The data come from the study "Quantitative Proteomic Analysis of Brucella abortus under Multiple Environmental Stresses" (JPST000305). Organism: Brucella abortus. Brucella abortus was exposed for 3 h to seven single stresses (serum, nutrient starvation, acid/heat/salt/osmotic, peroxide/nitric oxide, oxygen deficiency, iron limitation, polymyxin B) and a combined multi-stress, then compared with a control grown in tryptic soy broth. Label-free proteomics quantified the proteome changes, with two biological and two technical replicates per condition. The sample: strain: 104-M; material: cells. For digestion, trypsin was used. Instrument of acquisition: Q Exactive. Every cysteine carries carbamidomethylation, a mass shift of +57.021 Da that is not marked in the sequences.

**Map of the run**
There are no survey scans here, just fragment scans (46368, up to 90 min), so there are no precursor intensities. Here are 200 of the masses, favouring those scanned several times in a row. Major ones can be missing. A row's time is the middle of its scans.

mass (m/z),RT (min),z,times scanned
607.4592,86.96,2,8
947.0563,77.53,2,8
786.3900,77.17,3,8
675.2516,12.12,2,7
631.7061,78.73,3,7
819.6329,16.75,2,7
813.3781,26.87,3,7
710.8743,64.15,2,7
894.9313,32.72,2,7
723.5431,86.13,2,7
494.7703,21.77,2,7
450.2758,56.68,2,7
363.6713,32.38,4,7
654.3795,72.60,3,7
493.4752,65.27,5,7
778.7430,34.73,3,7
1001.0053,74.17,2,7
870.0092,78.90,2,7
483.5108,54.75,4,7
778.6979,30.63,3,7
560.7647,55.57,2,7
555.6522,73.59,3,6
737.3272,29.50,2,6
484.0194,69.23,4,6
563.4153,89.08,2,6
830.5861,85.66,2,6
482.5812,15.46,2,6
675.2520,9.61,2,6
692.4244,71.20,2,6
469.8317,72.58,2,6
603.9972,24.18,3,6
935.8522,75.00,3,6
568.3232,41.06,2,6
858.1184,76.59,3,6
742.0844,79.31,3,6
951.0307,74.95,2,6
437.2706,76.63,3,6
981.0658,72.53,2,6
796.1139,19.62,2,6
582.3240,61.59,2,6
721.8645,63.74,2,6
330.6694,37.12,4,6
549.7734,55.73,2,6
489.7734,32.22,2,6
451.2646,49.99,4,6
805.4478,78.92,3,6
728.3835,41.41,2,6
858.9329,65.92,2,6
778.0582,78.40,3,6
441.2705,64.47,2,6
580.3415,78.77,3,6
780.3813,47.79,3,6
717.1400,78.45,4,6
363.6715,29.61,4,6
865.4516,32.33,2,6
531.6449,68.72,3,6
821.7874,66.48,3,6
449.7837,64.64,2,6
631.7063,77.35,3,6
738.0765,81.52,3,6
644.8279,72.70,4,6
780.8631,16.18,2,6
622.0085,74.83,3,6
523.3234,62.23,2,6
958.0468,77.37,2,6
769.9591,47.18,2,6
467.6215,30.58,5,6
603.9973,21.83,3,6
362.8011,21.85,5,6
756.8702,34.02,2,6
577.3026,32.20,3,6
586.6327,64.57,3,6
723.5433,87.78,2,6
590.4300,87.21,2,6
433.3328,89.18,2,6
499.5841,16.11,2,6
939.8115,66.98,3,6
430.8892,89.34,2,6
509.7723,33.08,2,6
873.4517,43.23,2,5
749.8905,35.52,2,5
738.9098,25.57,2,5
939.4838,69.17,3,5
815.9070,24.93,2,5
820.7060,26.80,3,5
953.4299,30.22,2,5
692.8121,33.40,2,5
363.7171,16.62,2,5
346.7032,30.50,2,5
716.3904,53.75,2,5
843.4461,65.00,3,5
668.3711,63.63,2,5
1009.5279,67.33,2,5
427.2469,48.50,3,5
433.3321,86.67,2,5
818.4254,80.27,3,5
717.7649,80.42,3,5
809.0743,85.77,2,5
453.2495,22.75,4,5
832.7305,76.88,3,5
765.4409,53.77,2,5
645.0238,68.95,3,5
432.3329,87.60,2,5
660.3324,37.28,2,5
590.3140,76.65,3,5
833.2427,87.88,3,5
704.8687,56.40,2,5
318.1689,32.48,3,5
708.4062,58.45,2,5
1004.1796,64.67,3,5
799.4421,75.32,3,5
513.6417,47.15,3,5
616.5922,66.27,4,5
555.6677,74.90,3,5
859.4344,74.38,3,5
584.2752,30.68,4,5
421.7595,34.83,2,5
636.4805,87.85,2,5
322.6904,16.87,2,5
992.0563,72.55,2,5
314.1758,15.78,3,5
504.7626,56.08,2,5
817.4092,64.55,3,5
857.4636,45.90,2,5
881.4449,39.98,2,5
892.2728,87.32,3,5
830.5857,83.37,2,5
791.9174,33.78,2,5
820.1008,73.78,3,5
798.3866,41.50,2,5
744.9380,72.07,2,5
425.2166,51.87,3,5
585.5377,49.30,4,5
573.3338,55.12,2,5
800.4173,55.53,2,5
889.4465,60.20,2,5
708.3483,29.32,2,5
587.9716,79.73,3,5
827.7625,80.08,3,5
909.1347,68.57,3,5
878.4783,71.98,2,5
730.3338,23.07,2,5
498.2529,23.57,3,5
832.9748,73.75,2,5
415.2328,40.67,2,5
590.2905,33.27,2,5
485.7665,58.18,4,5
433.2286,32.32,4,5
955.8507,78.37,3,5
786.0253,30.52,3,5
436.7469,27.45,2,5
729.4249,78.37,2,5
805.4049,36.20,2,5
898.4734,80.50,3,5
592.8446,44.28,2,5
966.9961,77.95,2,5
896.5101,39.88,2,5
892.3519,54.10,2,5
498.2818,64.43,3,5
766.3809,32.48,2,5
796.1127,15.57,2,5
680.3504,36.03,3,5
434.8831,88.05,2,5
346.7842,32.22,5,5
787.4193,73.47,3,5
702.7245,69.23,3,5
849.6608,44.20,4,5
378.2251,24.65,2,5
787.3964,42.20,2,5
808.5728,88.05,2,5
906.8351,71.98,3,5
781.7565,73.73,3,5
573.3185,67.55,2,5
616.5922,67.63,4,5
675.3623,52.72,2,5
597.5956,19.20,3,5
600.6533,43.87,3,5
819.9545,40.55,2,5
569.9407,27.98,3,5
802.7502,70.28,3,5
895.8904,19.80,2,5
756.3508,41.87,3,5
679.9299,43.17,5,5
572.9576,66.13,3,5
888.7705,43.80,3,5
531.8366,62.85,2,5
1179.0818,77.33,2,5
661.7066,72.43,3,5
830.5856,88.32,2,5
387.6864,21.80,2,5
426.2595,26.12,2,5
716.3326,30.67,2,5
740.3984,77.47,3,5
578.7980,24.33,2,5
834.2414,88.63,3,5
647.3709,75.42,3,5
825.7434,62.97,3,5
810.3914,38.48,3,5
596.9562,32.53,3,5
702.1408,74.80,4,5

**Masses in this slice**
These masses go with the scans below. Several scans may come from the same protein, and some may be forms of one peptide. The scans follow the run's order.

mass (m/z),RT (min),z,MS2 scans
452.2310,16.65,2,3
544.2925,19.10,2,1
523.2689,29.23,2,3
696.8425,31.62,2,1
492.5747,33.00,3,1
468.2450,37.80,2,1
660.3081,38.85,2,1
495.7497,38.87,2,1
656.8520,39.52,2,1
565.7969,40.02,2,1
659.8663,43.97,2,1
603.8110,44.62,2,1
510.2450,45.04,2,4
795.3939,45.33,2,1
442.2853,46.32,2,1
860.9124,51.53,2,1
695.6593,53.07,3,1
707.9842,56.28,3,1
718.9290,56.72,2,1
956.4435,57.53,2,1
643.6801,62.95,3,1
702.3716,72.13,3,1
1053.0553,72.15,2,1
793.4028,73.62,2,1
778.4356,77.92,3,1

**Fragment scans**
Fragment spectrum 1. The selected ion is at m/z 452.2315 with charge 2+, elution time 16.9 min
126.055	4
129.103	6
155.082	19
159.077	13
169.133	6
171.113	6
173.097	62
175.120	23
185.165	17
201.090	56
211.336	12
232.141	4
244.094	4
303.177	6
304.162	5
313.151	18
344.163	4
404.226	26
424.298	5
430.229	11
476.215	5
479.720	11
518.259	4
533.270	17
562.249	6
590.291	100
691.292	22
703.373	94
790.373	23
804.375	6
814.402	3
Peptide: AELGETGAR
Estimated probability: 0.99
Source protein: 3-methylmercaptopropionyl-CoA dehydrogenase (BruAb1_0435, Q57EV3)
Annotated peaks:
126.055	4	?
129.103	6	?
155.082	19	?
159.077	13	int TG
169.133	6	?
171.113	6	int LG
173.097	62	?
175.120	23	y1+
185.165	17	?
201.090	56	b2+
211.336	12	?
232.141	4	?
244.094	4	?
303.177	6	y3+
304.162	5	?
313.151	18	?
344.163	4	?
404.226	26	y4+
424.298	5	?
430.229	11	?
476.215	5	?
479.720	11	?
518.259	4	?
533.270	17	y5+
562.249	6	?
590.291	100	y6+
691.292	22	?
703.373	94	y7+
790.373	23	?
804.375	6	?
814.402	3	y8-H2O+

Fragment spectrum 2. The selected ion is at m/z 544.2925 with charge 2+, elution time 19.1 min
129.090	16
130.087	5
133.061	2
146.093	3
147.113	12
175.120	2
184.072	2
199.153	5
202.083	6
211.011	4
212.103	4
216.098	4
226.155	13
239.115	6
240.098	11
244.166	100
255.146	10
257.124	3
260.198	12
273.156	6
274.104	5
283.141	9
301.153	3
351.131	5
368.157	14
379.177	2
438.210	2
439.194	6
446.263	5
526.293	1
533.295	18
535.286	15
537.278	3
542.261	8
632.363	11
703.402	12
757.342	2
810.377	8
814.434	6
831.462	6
Peptide: QQQAVSGELK
Estimated probability: 0.99
Source protein: Uncharacterized protein (BruAb1_1686, Q57BH9)
Annotated peaks:
129.090	16	?
130.087	5	y1-NH3+
133.061	2	?
146.093	3	?
147.113	12	y1+
175.120	2	?
184.072	2	?
199.153	5	?
202.083	6	?
211.011	4	?
212.103	4	?
216.098	4	?
226.155	13	?
239.115	6	b2-H2O+
240.098	11	b2-NH3+
244.166	100	?
255.146	10	?
257.124	3	b2+
260.198	12	y2+
273.156	6	?
274.104	5	int SGE
283.141	9	?
301.153	3	?
351.131	5	?
368.157	14	b3-NH3+
379.177	2	?
438.210	2	b4-H2O+
439.194	6	b4-NH3+
446.263	5	y4+
526.293	1	?
533.295	18	y5+
535.286	15	prec-H2O++
537.278	3	b5-H2O+
542.261	8	?
632.363	11	y6+
703.402	12	y7+
757.342	2	?
810.377	8	b8-H2O+
814.434	6	y8-NH3+
831.462	6	y8+

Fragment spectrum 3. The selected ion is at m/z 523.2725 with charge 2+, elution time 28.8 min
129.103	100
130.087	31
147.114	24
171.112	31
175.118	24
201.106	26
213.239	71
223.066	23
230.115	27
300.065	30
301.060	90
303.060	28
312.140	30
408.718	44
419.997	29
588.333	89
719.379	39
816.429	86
Peptide: AGTPMAEIQK
Estimated probability: 0.90
Source protein: Glycolate oxidase, subunit GlcE (glcE, Q579R4)
Annotated peaks:
129.103	100	y1-H2O+
130.087	31	y1-NH3+
147.114	24	y1+
171.112	31	?
175.118	24	?
201.106	26	?
213.239	71	?
223.066	23	?
230.115	27	b3+
300.065	30	?
301.060	90	?
303.060	28	?
312.140	30	?
408.718	44	y7++
419.997	29	?
588.333	89	y5+
719.379	39	y6+
816.429	86	y7+

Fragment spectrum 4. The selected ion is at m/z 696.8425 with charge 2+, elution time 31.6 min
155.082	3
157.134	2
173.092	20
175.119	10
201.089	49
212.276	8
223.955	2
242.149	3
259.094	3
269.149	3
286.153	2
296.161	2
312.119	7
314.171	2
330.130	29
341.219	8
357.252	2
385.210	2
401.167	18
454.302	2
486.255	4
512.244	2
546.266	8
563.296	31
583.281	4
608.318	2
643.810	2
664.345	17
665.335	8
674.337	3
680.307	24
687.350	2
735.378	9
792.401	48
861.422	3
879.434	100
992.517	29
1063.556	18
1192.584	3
Peptide: AEEALSGATPYQR
Estimated probability: 0.99
Source protein: 3-methylmercaptopropionyl-CoA dehydrogenase (BruAb1_0435, Q57EV3)
Annotated peaks:
155.082	3	?
157.134	2	?
173.092	20	a2+
175.119	10	y1+
201.089	49	b2+
212.276	8	?
223.955	2	?
242.149	3	?
259.094	3	int EE
269.149	3	?
286.153	2	y2-NH3+
296.161	2	int EAL-H2O
312.119	7	b3-H2O+
314.171	2	int EAL
330.130	29	b3+
341.219	8	?
357.252	2	?
385.210	2	?
401.167	18	b4+
454.302	2	?
486.255	4	?
512.244	2	?
546.266	8	y4-NH3+
563.296	31	y4+
583.281	4	?
608.318	2	?
643.810	2	?
664.345	17	y5+
665.335	8	?
674.337	3	?
680.307	24	?
687.350	2	?
735.378	9	y6+
792.401	48	y7+
861.422	3	y8-H2O+
879.434	100	y8+
992.517	29	y9+
1063.556	18	y10+
1192.584	3	?

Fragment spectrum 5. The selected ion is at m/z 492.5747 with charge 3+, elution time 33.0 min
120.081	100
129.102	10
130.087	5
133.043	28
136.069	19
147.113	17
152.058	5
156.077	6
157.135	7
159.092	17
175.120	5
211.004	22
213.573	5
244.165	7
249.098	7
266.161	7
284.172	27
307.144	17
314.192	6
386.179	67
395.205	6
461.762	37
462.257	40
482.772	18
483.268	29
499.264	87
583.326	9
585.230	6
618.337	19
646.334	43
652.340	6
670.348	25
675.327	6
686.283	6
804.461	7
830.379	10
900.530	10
Peptide: RNDLFCSGLEHK
Estimated probability: 0.99
Source protein: 3-methylmercaptopropionyl-CoA dehydrogenase (BruAb1_0435, Q57EV3)
Annotated peaks:
120.081	100	imm(F)
129.102	10	y1-H2O+
130.087	5	y1-NH3+
133.043	28	imm(C(cam))
136.069	19	?
147.113	17	y1+
152.058	5	?
156.077	6	?
157.135	7	?
159.092	17	?
175.120	5	?
211.004	22	?
213.573	5	?
244.165	7	?
249.098	7	?
266.161	7	y2-H2O+
284.172	27	y2+
307.144	17	?
314.192	6	?
386.179	67	b3+
395.205	6	y3-H2O+
461.762	37	?
462.257	40	?
482.772	18	?
483.268	29	?
499.264	87	b4+
583.326	9	y5+
585.230	6	?
618.337	19	a5+
646.334	43	b5+
652.340	6	y6-H2O+
670.348	25	y6+
675.327	6	?
686.283	6	?
804.461	7	?
830.379	10	y7+
900.530	10	?

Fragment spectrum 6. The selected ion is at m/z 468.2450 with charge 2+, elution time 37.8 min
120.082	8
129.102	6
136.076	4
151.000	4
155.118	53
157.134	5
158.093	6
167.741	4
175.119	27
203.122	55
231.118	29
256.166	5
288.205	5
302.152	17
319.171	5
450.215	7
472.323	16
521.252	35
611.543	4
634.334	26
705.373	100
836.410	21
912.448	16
Peptide: VMALAMGSR
Estimated probability: 0.99
Source protein: Glycolate oxidase, subunit GlcE (glcE, Q579R4)
Annotated peaks:
120.082	8	?
129.102	6	?
136.076	4	?
151.000	4	?
155.118	53	?
157.134	5	?
158.093	6	y1-NH3+
167.741	4	?
175.119	27	y1+
203.122	55	a2+
231.118	29	b2+
256.166	5	int ALA
288.205	5	?
302.152	17	b3+
319.171	5	y3+
450.215	7	y4+
472.323	16	?
521.252	35	y5+
611.543	4	?
634.334	26	y6+
705.373	100	y7+
836.410	21	y8+
912.448	16	?

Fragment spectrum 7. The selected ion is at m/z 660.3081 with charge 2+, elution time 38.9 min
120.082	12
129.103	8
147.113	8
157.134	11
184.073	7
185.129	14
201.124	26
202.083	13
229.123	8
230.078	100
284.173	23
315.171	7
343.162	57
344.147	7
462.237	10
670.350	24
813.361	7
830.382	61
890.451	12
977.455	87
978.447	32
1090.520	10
Against scan 5, this peptide measures about 156.10 Da lighter. Shared peaks include that scan's y1+, y2+, y6+ and y7+. Moved by the same mass: scan 5's b3+ to 230.078 (b2+ here), b4+ to 343.162 (b3+ here).
Peptide: NDLFCSGLEHK
Estimated probability: 0.99
Source protein: 3-methylmercaptopropionyl-CoA dehydrogenase (BruAb1_0435, Q57EV3)
Annotated peaks:
120.082	12	imm(F)
129.103	8	y1-H2O+
147.113	8	y1+
157.134	11	?
184.073	7	?
185.129	14	?
201.124	26	?
202.083	13	a2+
229.123	8	?
230.078	100	b2+
284.173	23	y2+
315.171	7	a3+
343.162	57	b3+
344.147	7	?
462.237	10	?
670.350	24	y6+
813.361	7	y7-NH3+
830.382	61	y7+
890.451	12	?
977.455	87	y8+
978.447	32	?
1090.520	10	?

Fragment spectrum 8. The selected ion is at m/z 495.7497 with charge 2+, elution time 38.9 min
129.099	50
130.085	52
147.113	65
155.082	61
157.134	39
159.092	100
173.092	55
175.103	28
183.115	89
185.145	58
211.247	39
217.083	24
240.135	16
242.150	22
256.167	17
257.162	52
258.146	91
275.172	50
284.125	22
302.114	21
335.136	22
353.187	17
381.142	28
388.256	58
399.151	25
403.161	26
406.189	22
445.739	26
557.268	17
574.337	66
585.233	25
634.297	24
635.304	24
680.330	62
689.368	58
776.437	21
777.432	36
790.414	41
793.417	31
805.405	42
Peptide: EATDWLQK
Estimated probability: 0.99
Source protein: 3-methylmercaptopropionyl-CoA dehydrogenase (BruAb1_0435, Q57EV3)
Annotated peaks:
129.099	50	?
130.085	52	y1-NH3+
147.113	65	y1+
155.082	61	?
157.134	39	?
159.092	100	imm(W)
173.092	55	a2+
175.103	28	?
183.115	89	?
185.145	58	?
211.247	39	?
217.083	24	int TD
240.135	16	?
242.150	22	int LQ
256.167	17	?
257.162	52	y2-H2O+
258.146	91	y2-NH3+
275.172	50	y2+
284.125	22	b3-H2O+
302.114	21	int DW
335.136	22	?
353.187	17	?
381.142	28	?
388.256	58	y3+
399.151	25	b4-H2O+
403.161	26	int TDW
406.189	22	?
445.739	26	?
557.268	17	?
574.337	66	y4+
585.233	25	b5-H2O+
634.297	24	?
635.304	24	?
680.330	62	?
689.368	58	y5+
776.437	21	?
777.432	36	?
790.414	41	y6+
793.417	31	?
805.405	42	?

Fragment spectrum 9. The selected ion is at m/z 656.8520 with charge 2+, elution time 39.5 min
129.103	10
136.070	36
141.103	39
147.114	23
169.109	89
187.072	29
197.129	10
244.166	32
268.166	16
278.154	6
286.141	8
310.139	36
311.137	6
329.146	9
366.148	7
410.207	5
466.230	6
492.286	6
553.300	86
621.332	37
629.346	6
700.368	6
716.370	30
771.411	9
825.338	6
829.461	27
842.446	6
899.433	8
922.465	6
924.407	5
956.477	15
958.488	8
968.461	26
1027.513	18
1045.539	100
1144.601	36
Peptide: APVSEISHTLMK
Estimated probability: 0.99
Source protein: 3-methylmercaptopropionyl-CoA dehydrogenase (BruAb1_0435, Q57EV3)
Annotated peaks:
129.103	10	y1-H2O+
136.070	36	?
141.103	39	a2+
147.114	23	y1+
169.109	89	?
187.072	29	?
197.129	10	int PV
244.166	32	?
268.166	16	b3+
278.154	6	y2+
286.141	8	?
310.139	36	?
311.137	6	?
329.146	9	?
366.148	7	?
410.207	5	?
466.230	6	b5-H2O+
492.286	6	y4+
553.300	86	?
621.332	37	y11++
629.346	6	y5+
700.368	6	?
716.370	30	y6+
771.411	9	?
825.338	6	?
829.461	27	y7+
842.446	6	?
899.433	8	?
922.465	6	b9+
924.407	5	?
956.477	15	?
958.488	8	?
968.461	26	?
1027.513	18	?
1045.539	100	y9+
1144.601	36	y10+

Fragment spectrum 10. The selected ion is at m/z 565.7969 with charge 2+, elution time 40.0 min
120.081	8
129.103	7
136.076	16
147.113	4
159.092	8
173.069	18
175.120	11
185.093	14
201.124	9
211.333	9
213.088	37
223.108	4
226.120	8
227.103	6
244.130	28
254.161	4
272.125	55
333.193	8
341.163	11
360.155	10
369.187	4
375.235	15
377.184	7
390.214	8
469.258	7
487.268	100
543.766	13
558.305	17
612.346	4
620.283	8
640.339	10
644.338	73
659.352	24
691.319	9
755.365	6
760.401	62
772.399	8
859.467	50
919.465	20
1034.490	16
Peptide: DGVVTTAPGWK
Estimated probability: 0.99
Source protein: 3-methylmercaptopropionyl-CoA dehydrogenase (BruAb1_0435, Q57EV3)
Annotated peaks:
120.081	8	?
129.103	7	y1-H2O+
136.076	16	?
147.113	4	y1+
159.092	8	imm(W)
173.069	18	?
175.120	11	?
185.093	14	?
201.124	9	int VT
211.333	9	?
213.088	37	?
223.108	4	?
226.120	8	int APG
227.103	6	?
244.130	28	a3+
254.161	4	?
272.125	55	b3+
333.193	8	y2+
341.163	11	int PGW
360.155	10	?
369.187	4	?
375.235	15	?
377.184	7	?
390.214	8	y3+
469.258	7	y4-H2O+
487.268	100	y4+
543.766	13	?
558.305	17	y5+
612.346	4	?
620.283	8	?
640.339	10	?
644.338	73	?
659.352	24	y6+
691.319	9	?
755.365	6	?
760.401	62	y7+
772.399	8	?
859.467	50	y8+
919.465	20	?
1034.490	16	?

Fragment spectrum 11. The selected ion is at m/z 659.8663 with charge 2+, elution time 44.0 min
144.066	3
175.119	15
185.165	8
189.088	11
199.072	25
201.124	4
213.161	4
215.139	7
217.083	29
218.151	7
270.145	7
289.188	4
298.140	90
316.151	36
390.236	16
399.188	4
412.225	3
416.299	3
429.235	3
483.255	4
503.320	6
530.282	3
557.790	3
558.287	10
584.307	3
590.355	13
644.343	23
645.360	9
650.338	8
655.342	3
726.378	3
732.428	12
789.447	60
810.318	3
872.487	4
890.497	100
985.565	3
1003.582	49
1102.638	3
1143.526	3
Peptide: DTVITGAASLTAAK
Estimated probability: 0.99
Source protein: 3-methylmercaptopropionyl-CoA dehydrogenase (BruAb1_0435, Q57EV3)
Annotated peaks:
144.066	3	?
175.119	15	?
185.165	8	int VI-CO
189.088	11	a2+
199.072	25	b2-H2O+
201.124	4	y2-NH3+
213.161	4	int VI
215.139	7	int IT
217.083	29	b2+
218.151	7	y2+
270.145	7	?
289.188	4	y3+
298.140	90	b3-H2O+
316.151	36	b3+
390.236	16	y4+
399.188	4	?
412.225	3	?
416.299	3	?
429.235	3	b4+
483.255	4	?
503.320	6	y5+
530.282	3	b5+
557.790	3	?
558.287	10	?
584.307	3	?
590.355	13	y6+
644.343	23	?
645.360	9	?
650.338	8	?
655.342	3	?
726.378	3	?
732.428	12	y8+
789.447	60	y9+
810.318	3	?
872.487	4	y10-H2O+
890.497	100	y10+
985.565	3	y11-H2O+
1003.582	49	y11+
1102.638	3	y12+
1143.526	3	?

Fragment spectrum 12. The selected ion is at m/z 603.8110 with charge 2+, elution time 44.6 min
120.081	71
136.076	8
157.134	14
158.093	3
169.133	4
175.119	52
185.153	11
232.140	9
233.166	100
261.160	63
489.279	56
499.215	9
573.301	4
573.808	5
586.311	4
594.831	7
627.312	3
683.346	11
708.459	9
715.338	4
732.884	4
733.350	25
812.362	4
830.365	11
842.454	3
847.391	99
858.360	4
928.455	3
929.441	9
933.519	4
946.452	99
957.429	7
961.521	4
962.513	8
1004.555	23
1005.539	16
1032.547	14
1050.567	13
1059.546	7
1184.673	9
Peptide: FLVNEDGSLGR
Estimated probability: 0.99
Source protein: 3-methylmercaptopropionyl-CoA dehydrogenase (BruAb1_0435, Q57EV3)
Annotated peaks:
120.081	71	imm(F)
136.076	8	?
157.134	14	?
158.093	3	y1-NH3+
169.133	4	?
175.119	52	y1+
185.153	11	?
232.140	9	y2+
233.166	100	a2+
261.160	63	b2+
489.279	56	y5+
499.215	9	?
573.301	4	?
573.808	5	?
586.311	4	?
594.831	7	?
627.312	3	?
683.346	11	?
708.459	9	?
715.338	4	y7-H2O+
732.884	4	?
733.350	25	y7+
812.362	4	?
830.365	11	y8-NH3+
842.454	3	?
847.391	99	y8+
858.360	4	?
928.455	3	y9-H2O+
929.441	9	y9-NH3+
933.519	4	?
946.452	99	y9+
957.429	7	?
961.521	4	?
962.513	8	?
1004.555	23	?
1005.539	16	?
1032.547	14	?
1050.567	13	?
1059.546	7	y10+
1184.673	9	?

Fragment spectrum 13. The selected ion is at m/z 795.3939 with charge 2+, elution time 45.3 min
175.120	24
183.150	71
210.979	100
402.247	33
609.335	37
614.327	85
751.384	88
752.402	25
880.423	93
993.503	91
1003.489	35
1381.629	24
Peptide: [-17.0265]-QGMSPIIEHPDVQR
Estimated probability: 0.90
Source protein: 3-methylmercaptopropionyl-CoA dehydrogenase (BruAb1_0435, Q57EV3)
Annotated peaks:
175.120	24	y1+
183.150	71	?
210.979	100	?
402.247	33	y3+
609.335	37	?
614.327	85	y5+
751.384	88	y6+
752.402	25	?
880.423	93	y7+
993.503	91	y8+
1003.489	35	?
1381.629	24	?

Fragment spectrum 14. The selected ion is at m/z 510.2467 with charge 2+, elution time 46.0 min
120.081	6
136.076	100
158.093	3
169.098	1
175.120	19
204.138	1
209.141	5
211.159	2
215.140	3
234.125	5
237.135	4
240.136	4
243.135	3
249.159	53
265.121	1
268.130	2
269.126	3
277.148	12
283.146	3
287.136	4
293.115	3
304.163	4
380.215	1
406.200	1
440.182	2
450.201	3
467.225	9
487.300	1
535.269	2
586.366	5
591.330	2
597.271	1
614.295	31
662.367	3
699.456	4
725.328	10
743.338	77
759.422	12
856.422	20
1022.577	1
Peptide: YLEFYER
Estimated probability: 0.99
Source protein: Uncharacterized protein (BruAb1_1686, Q57BH9)
Annotated peaks:
120.081	6	imm(F)
136.076	100	imm(Y)
158.093	3	y1-NH3+
169.098	1	?
175.120	19	y1+
204.138	1	?
209.141	5	?
211.159	2	?
215.140	3	int LE-CO
234.125	5	?
237.135	4	?
240.136	4	?
243.135	3	int LE
249.159	53	a2+
265.121	1	int YE-CO
268.130	2	?
269.126	3	?
277.148	12	?
283.146	3	?
287.136	4	y2-NH3+
293.115	3	int YE
304.163	4	y2+
380.215	1	?
406.200	1	b3+
440.182	2	int EFY
450.201	3	y3-NH3+
467.225	9	y3+
487.300	1	?
535.269	2	?
586.366	5	?
591.330	2	?
597.271	1	y4-NH3+
614.295	31	y4+
662.367	3	?
699.456	4	?
725.328	10	y5-H2O+
743.338	77	y5+
759.422	12	?
856.422	20	y6+
1022.577	1	?
Apparently also in the isolation window: HVTAVADHLVQALR, charge 3, m/z 510.62; its peaks: b2+ 237.135, y4+ 487.300, y5+ 586.366, y6+ 699.456, y9+ 1022.577

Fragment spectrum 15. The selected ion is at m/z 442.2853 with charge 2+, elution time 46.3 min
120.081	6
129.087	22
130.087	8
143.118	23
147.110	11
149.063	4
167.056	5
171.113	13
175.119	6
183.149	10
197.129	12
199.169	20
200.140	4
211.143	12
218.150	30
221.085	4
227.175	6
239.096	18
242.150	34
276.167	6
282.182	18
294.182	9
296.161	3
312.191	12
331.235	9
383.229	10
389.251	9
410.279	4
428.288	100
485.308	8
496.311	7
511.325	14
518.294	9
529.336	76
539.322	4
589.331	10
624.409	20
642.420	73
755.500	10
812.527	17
Peptide: AGLLTPLAK
Estimated probability: 0.99
Source protein: 3-methylmercaptopropionyl-CoA dehydrogenase (BruAb1_0435, Q57EV3)
Annotated peaks:
120.081	6	?
129.087	22	?
130.087	8	y1-NH3+
143.118	23	int GL-CO
147.110	11	?
149.063	4	?
167.056	5	?
171.113	13	int GL
175.119	6	?
183.149	10	int PL-CO
197.129	12	?
199.169	20	?
200.140	4	y2-H2O+
211.143	12	int PL
218.150	30	y2+
221.085	4	?
227.175	6	int LL
239.096	18	?
242.150	34	b3+
276.167	6	?
282.182	18	int PLA
294.182	9	int LTP-H2O
296.161	3	?
312.191	12	int LTP
331.235	9	y3+
383.229	10	int TPLA
389.251	9	?
410.279	4	y4-H2O+
428.288	100	y4+
485.308	8	?
496.311	7	?
511.325	14	y5-H2O+
518.294	9	?
529.336	76	y5+
539.322	4	?
589.331	10	?
624.409	20	y6-H2O+
642.420	73	y6+
755.500	10	y7+
812.527	17	y8+

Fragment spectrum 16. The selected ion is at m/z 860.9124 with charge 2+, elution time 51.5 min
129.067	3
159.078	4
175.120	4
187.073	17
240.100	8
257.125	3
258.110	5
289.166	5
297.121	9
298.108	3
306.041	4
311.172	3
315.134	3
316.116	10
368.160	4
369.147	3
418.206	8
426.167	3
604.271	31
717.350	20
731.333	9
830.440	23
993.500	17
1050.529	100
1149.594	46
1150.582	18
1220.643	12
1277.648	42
Peptide: GEEQGAVGYLIGEENR
Estimated probability: 0.99
Source protein: 3-methylmercaptopropionyl-CoA dehydrogenase (BruAb1_0435, Q57EV3)
Annotated peaks:
129.067	3	int GA
159.078	4	a2+
175.120	4	y1+
187.073	17	b2+
240.100	8	int EQ-H2O
257.125	3	int QGA
258.110	5	int EQ
289.166	5	y2+
297.121	9	int EQG-H2O
298.108	3	b3-H2O+
306.041	4	?
311.172	3	?
315.134	3	int EQG
316.116	10	b3+
368.160	4	?
369.147	3	?
418.206	8	y3+
426.167	3	b4-H2O+
604.271	31	y5+
717.350	20	y6+
731.333	9	?
830.440	23	y7+
993.500	17	y8+
1050.529	100	y9+
1149.594	46	y10+
1150.582	18	?
1220.643	12	y11+
1277.648	42	y12+

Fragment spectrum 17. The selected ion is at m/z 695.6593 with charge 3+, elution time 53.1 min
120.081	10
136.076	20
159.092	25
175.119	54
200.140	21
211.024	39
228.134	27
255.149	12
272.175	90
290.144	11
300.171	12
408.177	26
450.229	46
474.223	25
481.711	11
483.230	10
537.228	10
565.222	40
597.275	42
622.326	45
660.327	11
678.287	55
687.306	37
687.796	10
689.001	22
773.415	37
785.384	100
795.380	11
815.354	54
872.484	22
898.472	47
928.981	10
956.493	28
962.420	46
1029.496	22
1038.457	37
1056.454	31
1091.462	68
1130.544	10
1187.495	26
Peptide: MGIHASPTCTMIYGDGFVK
Estimated probability: 0.90
Source protein: 3-methylmercaptopropionyl-CoA dehydrogenase (BruAb1_0435, Q57EV3)
Annotated peaks:
120.081	10	imm(F)
136.076	20	imm(Y)
159.092	25	?
175.119	54	?
200.140	21	?
211.024	39	?
228.134	27	?
255.149	12	?
272.175	90	?
290.144	11	b6-H2O++
300.171	12	?
408.177	26	?
450.229	46	?
474.223	25	?
481.711	11	?
483.230	10	?
537.228	10	?
565.222	40	?
597.275	42	b6+
622.326	45	y6+
660.327	11	?
678.287	55	?
687.306	37	y12-H2O++
687.796	10	y12-NH3++
689.001	22	?
773.415	37	?
785.384	100	y7+
795.380	11	b8+
815.354	54	y15-NH3++
872.484	22	?
898.472	47	y8+
928.981	10	?
956.493	28	?
962.420	46	?
1029.496	22	y9+
1038.457	37	b10-H2O+
1056.454	31	b10+
1091.462	68	?
1130.544	10	y10+
1187.495	26	b11+

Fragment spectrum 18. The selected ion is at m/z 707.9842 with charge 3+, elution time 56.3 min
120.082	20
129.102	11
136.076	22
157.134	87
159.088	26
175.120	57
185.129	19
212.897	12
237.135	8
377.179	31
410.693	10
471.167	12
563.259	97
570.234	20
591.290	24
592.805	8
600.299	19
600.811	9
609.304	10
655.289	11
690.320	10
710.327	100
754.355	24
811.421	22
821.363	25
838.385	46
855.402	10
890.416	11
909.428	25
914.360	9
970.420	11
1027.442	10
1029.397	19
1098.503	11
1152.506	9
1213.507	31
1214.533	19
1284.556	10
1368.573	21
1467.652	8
Peptide: AIDMSHVTDGADAQFWSDR
Estimated probability: 0.99
Source protein: 3-methylmercaptopropionyl-CoA dehydrogenase (BruAb1_0435, Q57EV3)
Annotated peaks:
120.082	20	imm(F)
129.102	11	?
136.076	22	?
157.134	87	a2+
159.088	26	?
175.120	57	y1+
185.129	19	b2+
212.897	12	?
237.135	8	int HV
377.179	31	y3+
410.693	10	y6-H2O++
471.167	12	int DMSH
563.259	97	y4+
570.234	20	?
591.290	24	?
592.805	8	?
600.299	19	?
600.811	9	?
609.304	10	?
655.289	11	b6+
690.320	10	?
710.327	100	y5+
754.355	24	b7+
811.421	22	?
821.363	25	y6-NH3+
838.385	46	y6+
855.402	10	b8+
890.416	11	?
909.428	25	y7+
914.360	9	?
970.420	11	b9+
1027.442	10	b10+
1029.397	19	?
1098.503	11	b11+
1152.506	9	y10+
1213.507	31	b12+
1214.533	19	?
1284.556	10	b13+
1368.573	21	y12+
1467.652	8	y13+

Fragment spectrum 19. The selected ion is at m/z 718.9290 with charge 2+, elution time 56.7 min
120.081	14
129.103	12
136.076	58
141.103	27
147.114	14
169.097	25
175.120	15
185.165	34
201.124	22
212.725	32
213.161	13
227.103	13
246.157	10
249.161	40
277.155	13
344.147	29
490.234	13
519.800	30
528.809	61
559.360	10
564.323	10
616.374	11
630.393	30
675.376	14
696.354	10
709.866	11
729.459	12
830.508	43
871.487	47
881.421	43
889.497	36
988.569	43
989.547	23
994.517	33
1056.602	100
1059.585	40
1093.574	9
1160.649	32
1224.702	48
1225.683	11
Peptide: VLPAPETVATLAVR
Estimated probability: 0.99
Source protein: Glycolate oxidase, subunit GlcE (glcE, Q579R4)
Annotated peaks:
120.081	14	?
129.103	12	?
136.076	58	?
141.103	27	?
147.114	14	?
169.097	25	?
175.120	15	y1+
185.165	34	a2+
201.124	22	?
212.725	32	?
213.161	13	b2+
227.103	13	?
246.157	10	?
249.161	40	?
277.155	13	?
344.147	29	?
490.234	13	?
519.800	30	y10-H2O++
528.809	61	y10++
559.360	10	y5+
564.323	10	y11++
616.374	11	?
630.393	30	y6+
675.376	14	?
696.354	10	?
709.866	11	?
729.459	12	y7+
830.508	43	y8+
871.487	47	?
881.421	43	?
889.497	36	?
988.569	43	?
989.547	23	?
994.517	33	?
1056.602	100	y10+
1059.585	40	?
1093.574	9	?
1160.649	32	?
1224.702	48	y12+
1225.683	11	?

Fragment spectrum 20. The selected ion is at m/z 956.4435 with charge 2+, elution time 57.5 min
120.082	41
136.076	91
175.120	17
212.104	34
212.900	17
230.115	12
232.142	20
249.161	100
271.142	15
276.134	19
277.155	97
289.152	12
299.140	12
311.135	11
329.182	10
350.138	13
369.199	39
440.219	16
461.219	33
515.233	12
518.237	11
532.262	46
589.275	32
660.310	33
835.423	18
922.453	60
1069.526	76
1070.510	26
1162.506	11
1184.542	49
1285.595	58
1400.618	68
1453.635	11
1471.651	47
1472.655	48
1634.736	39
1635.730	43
Peptide: IYYADTDFSGFVYHGR as its M+1 isotope
Estimated probability: 0.99
Source protein: Uncharacterized protein (BruAb1_1686, Q57BH9)
Annotated peaks:
120.082	41	imm(F)
136.076	91	imm(Y)
175.120	17	y1+
212.104	34	?
212.900	17	?
230.115	12	?
232.142	20	y2+
249.161	100	a2+
271.142	15	?
276.134	19	?
277.155	97	b2+
289.152	12	?
299.140	12	?
311.135	11	?
329.182	10	?
350.138	13	int YAD
369.199	39	y3+
440.219	16	b3+
461.219	33	?
515.233	12	y4-NH3+
518.237	11	?
532.262	46	y4+
589.275	32	?
660.310	33	?
835.423	18	y7+
922.453	60	y8+
1069.526	76	y9+
1070.510	26	?
1162.506	11	?
1184.542	49	y10+
1285.595	58	y11+
1400.618	68	y12+
1453.635	11	y13-H2O+
1471.651	47	y13+
1472.655	48	y13+ isotope
1634.736	39	y14+
1635.730	43	y14+ isotope

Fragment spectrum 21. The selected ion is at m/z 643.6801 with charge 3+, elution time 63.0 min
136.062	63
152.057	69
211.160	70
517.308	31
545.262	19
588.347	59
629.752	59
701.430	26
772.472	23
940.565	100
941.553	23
Peptide: GSVDVFQQQPAALAALSAR
Estimated probability: 0.90
Source protein: Glycolate oxidase, subunit GlcE (glcE, Q579R4)
Annotated peaks:
136.062	63	?
152.057	69	?
211.160	70	?
517.308	31	y5+
545.262	19	?
588.347	59	y6+
629.752	59	?
701.430	26	y7+
772.472	23	y8+
940.565	100	y10+
941.553	23	?

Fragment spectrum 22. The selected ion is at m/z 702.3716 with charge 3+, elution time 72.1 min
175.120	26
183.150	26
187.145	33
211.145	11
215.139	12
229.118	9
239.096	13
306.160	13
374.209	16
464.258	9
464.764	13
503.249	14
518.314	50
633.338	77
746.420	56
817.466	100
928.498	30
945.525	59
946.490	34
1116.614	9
Peptide: ITPIYEGTN[+0.9840]GIQAIDLVMR
Estimated probability: 0.85
Source protein: 3-methylmercaptopropionyl-CoA dehydrogenase (BruAb1_0435, Q57EV3)
Annotated peaks:
175.120	26	y1+
183.150	26	int PI-CO
187.145	33	a2+
211.145	11	int PI
215.139	12	b2+
229.118	9	int ID
239.096	13	?
306.160	13	y2+
374.209	16	int PIY
464.258	9	y8-H2O++
464.764	13	?
503.249	14	int PIYE
518.314	50	y4+
633.338	77	y5+
746.420	56	y6+
817.466	100	y7+
928.498	30	y8-NH3+
945.525	59	y8+
946.490	34	?
1116.614	9	?

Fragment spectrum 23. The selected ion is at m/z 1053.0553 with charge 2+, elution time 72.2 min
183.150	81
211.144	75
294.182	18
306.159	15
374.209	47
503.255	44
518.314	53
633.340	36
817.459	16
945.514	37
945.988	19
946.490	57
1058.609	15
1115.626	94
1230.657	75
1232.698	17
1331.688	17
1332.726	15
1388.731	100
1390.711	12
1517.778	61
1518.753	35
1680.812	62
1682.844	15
Same neutral mass as scan 22, at another charge and at about the same time. Shared peaks include that scan's y2+, y4+, y5+, y7+ and y8+.
Peptide: ITPIYEGTN[+0.9840]GIQAIDLVMR
Estimated probability: 0.99
Source protein: 3-methylmercaptopropionyl-CoA dehydrogenase (BruAb1_0435, Q57EV3)
Annotated peaks:
183.150	81	int PI-CO
211.144	75	int PI
294.182	18	b3-H2O+
306.159	15	y2+
374.209	47	int PIY
503.255	44	int PIYE
518.314	53	y4+
633.340	36	y5+
817.459	16	y7+
945.514	37	y8+
945.988	19	y17++
946.490	57	?
1058.609	15	y9+
1115.626	94	y10+
1230.657	75	y11+
1232.698	17	?
1331.688	17	y12+
1332.726	15	?
1388.731	100	y13+
1390.711	12	?
1517.778	61	y14+
1518.753	35	?
1680.812	62	y15+
1682.844	15	b16-H2O+

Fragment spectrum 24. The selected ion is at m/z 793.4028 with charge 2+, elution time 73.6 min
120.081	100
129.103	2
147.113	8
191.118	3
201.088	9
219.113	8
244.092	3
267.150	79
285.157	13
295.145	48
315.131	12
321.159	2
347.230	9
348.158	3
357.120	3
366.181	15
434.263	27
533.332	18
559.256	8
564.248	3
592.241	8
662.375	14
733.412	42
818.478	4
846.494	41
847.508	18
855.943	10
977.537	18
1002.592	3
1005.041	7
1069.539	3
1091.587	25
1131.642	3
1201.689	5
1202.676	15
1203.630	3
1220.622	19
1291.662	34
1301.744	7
Peptide: FFAENMLAEVSSLK
Estimated probability: 0.99
Source protein: 3-methylmercaptopropionyl-CoA dehydrogenase (BruAb1_0435, Q57EV3)
Annotated peaks:
120.081	100	imm(F)
129.103	2	y1-H2O+
147.113	8	y1+
191.118	3	int FA-CO
201.088	9	int AE
219.113	8	int FA
244.092	3	int EN
267.150	79	a2+
285.157	13	?
295.145	48	b2+
315.131	12	int AEN
321.159	2	?
347.230	9	y3+
348.158	3	int FAE
357.120	3	?
366.181	15	b3+
434.263	27	y4+
533.332	18	y5+
559.256	8	?
564.248	3	?
592.241	8	b5-NH3+
662.375	14	y6+
733.412	42	y7+
818.478	4	?
846.494	41	y8+
847.508	18	?
855.943	10	?
977.537	18	y9+
1002.592	3	?
1005.041	7	?
1069.539	3	?
1091.587	25	y10+
1131.642	3	?
1201.689	5	?
1202.676	15	?
1203.630	3	?
1220.622	19	y11+
1291.662	34	y12+
1301.744	7	?

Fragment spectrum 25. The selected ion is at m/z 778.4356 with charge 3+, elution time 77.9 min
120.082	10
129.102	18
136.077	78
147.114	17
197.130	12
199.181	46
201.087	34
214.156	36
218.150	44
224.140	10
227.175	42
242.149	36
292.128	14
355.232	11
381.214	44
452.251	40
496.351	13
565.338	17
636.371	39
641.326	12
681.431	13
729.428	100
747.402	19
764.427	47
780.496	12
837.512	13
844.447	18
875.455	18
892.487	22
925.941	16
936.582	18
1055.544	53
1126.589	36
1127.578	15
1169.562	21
Peptide: LLVGIQGVGVAEAAYQQALAYAK
Estimated probability: 0.99
Source protein: 3-methylmercaptopropionyl-CoA dehydrogenase (BruAb1_0435, Q57EV3)
Annotated peaks:
120.082	10	?
129.102	18	y1-H2O+
136.077	78	imm(Y)
147.114	17	y1+
197.130	12	?
199.181	46	a2+
201.087	34	int AE
214.156	36	int IQ-CO
218.150	44	y2+
224.140	10	?
227.175	42	b2+
242.149	36	int IQ
292.128	14	int YQ
355.232	11	?
381.214	44	y3+
452.251	40	y4+
496.351	13	b5+
565.338	17	y5+
636.371	39	y6+
641.326	12	?
681.431	13	b7+
729.428	100	?
747.402	19	y7-NH3+
764.427	47	y7+
780.496	12	b8+
837.512	13	b9+
844.447	18	?
875.455	18	y8-NH3+
892.487	22	y8+
925.941	16	?
936.582	18	b10+
1055.544	53	y9+
1126.589	36	y10+
1127.578	15	?
1169.562	21	?

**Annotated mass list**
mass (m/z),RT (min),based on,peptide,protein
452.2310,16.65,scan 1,AELGETGAR,3-methylmercaptopropionyl-CoA dehydrogenase (Q57EV3)
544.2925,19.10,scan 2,QQQAVSGELK,Uncharacterized protein (Q57BH9)
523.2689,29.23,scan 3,AGTPMAEIQK,glcE
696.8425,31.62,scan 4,AEEALSGATPYQR,3-methylmercaptopropionyl-CoA dehydrogenase (Q57EV3)
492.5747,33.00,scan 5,RNDLFCSGLEHK,3-methylmercaptopropionyl-CoA dehydrogenase (Q57EV3)
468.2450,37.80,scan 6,VMALAMGSR,glcE
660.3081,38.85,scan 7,NDLFCSGLEHK,3-methylmercaptopropionyl-CoA dehydrogenase (Q57EV3)
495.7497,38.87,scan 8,EATDWLQK,3-methylmercaptopropionyl-CoA dehydrogenase (Q57EV3)
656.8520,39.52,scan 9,APVSEISHTLMK,3-methylmercaptopropionyl-CoA dehydrogenase (Q57EV3)
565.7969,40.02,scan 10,DGVVTTAPGWK,3-methylmercaptopropionyl-CoA dehydrogenase (Q57EV3)
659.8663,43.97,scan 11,DTVITGAASLTAAK,3-methylmercaptopropionyl-CoA dehydrogenase (Q57EV3)
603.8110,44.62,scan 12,FLVNEDGSLGR,3-methylmercaptopropionyl-CoA dehydrogenase (Q57EV3)
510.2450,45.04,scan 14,YLEFYER,Uncharacterized protein (Q57BH9)
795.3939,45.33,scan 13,[-17.0265]-QGMSPIIEHPDVQR,3-methylmercaptopropionyl-CoA dehydrogenase (Q57EV3)
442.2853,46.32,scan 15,AGLLTPLAK,3-methylmercaptopropionyl-CoA dehydrogenase (Q57EV3)
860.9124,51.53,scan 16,GEEQGAVGYLIGEENR,3-methylmercaptopropionyl-CoA dehydrogenase (Q57EV3)
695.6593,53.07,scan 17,MGIHASPTCTMIYGDGFVK,3-methylmercaptopropionyl-CoA dehydrogenase (Q57EV3)
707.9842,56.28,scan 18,AIDMSHVTDGADAQFWSDR,3-methylmercaptopropionyl-CoA dehydrogenase (Q57EV3)
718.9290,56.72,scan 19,VLPAPETVATLAVR,glcE
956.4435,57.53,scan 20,IYYADTDFSGFVYHGR as its M+1 isotope,Uncharacterized protein (Q57BH9)
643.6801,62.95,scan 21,GSVDVFQQQPAALAALSAR,glcE
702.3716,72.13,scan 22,ITPIYEGTN[+0.9840]GIQAIDLVMR,3-methylmercaptopropionyl-CoA dehydrogenase (Q57EV3)
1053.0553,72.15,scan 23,ITPIYEGTN[+0.9840]GIQAIDLVMR,3-methylmercaptopropionyl-CoA dehydrogenase (Q57EV3)
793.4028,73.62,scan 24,FFAENMLAEVSSLK,3-methylmercaptopropionyl-CoA dehydrogenase (Q57EV3)
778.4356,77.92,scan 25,LLVGIQGVGVAEAAYQQALAYAK,3-methylmercaptopropionyl-CoA dehydrogenase (Q57EV3)

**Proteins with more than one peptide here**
- Scans 1, 4, 5, 7, 8, 9, 10, 11, 12, 13, 15, 16, 17, 18, 22, 23, 24 and 25: 17 peptides of 3-methylmercaptopropionyl-CoA dehydrogenase (BruAb1_0435, Q57EV3). These scans cover residues 4-15, 67-77, 232-289, 303-325, 339-352, 374-401, 439-457, 487-495, 505-512, 519-531 and 560-587 of its 592 residues.
- Scans 2, 14 and 20: 3 peptides of Uncharacterized protein (BruAb1_1686, Q57BH9). These scans cover residues 5-14 and 24-46 of its 149 residues.
- Scans 3, 6, 19 and 21: 4 peptides of Glycolate oxidase, subunit GlcE (glcE, Q579R4). These scans cover residues 72-81, 182-195, 205-213 and 369-387 of its 410 residues.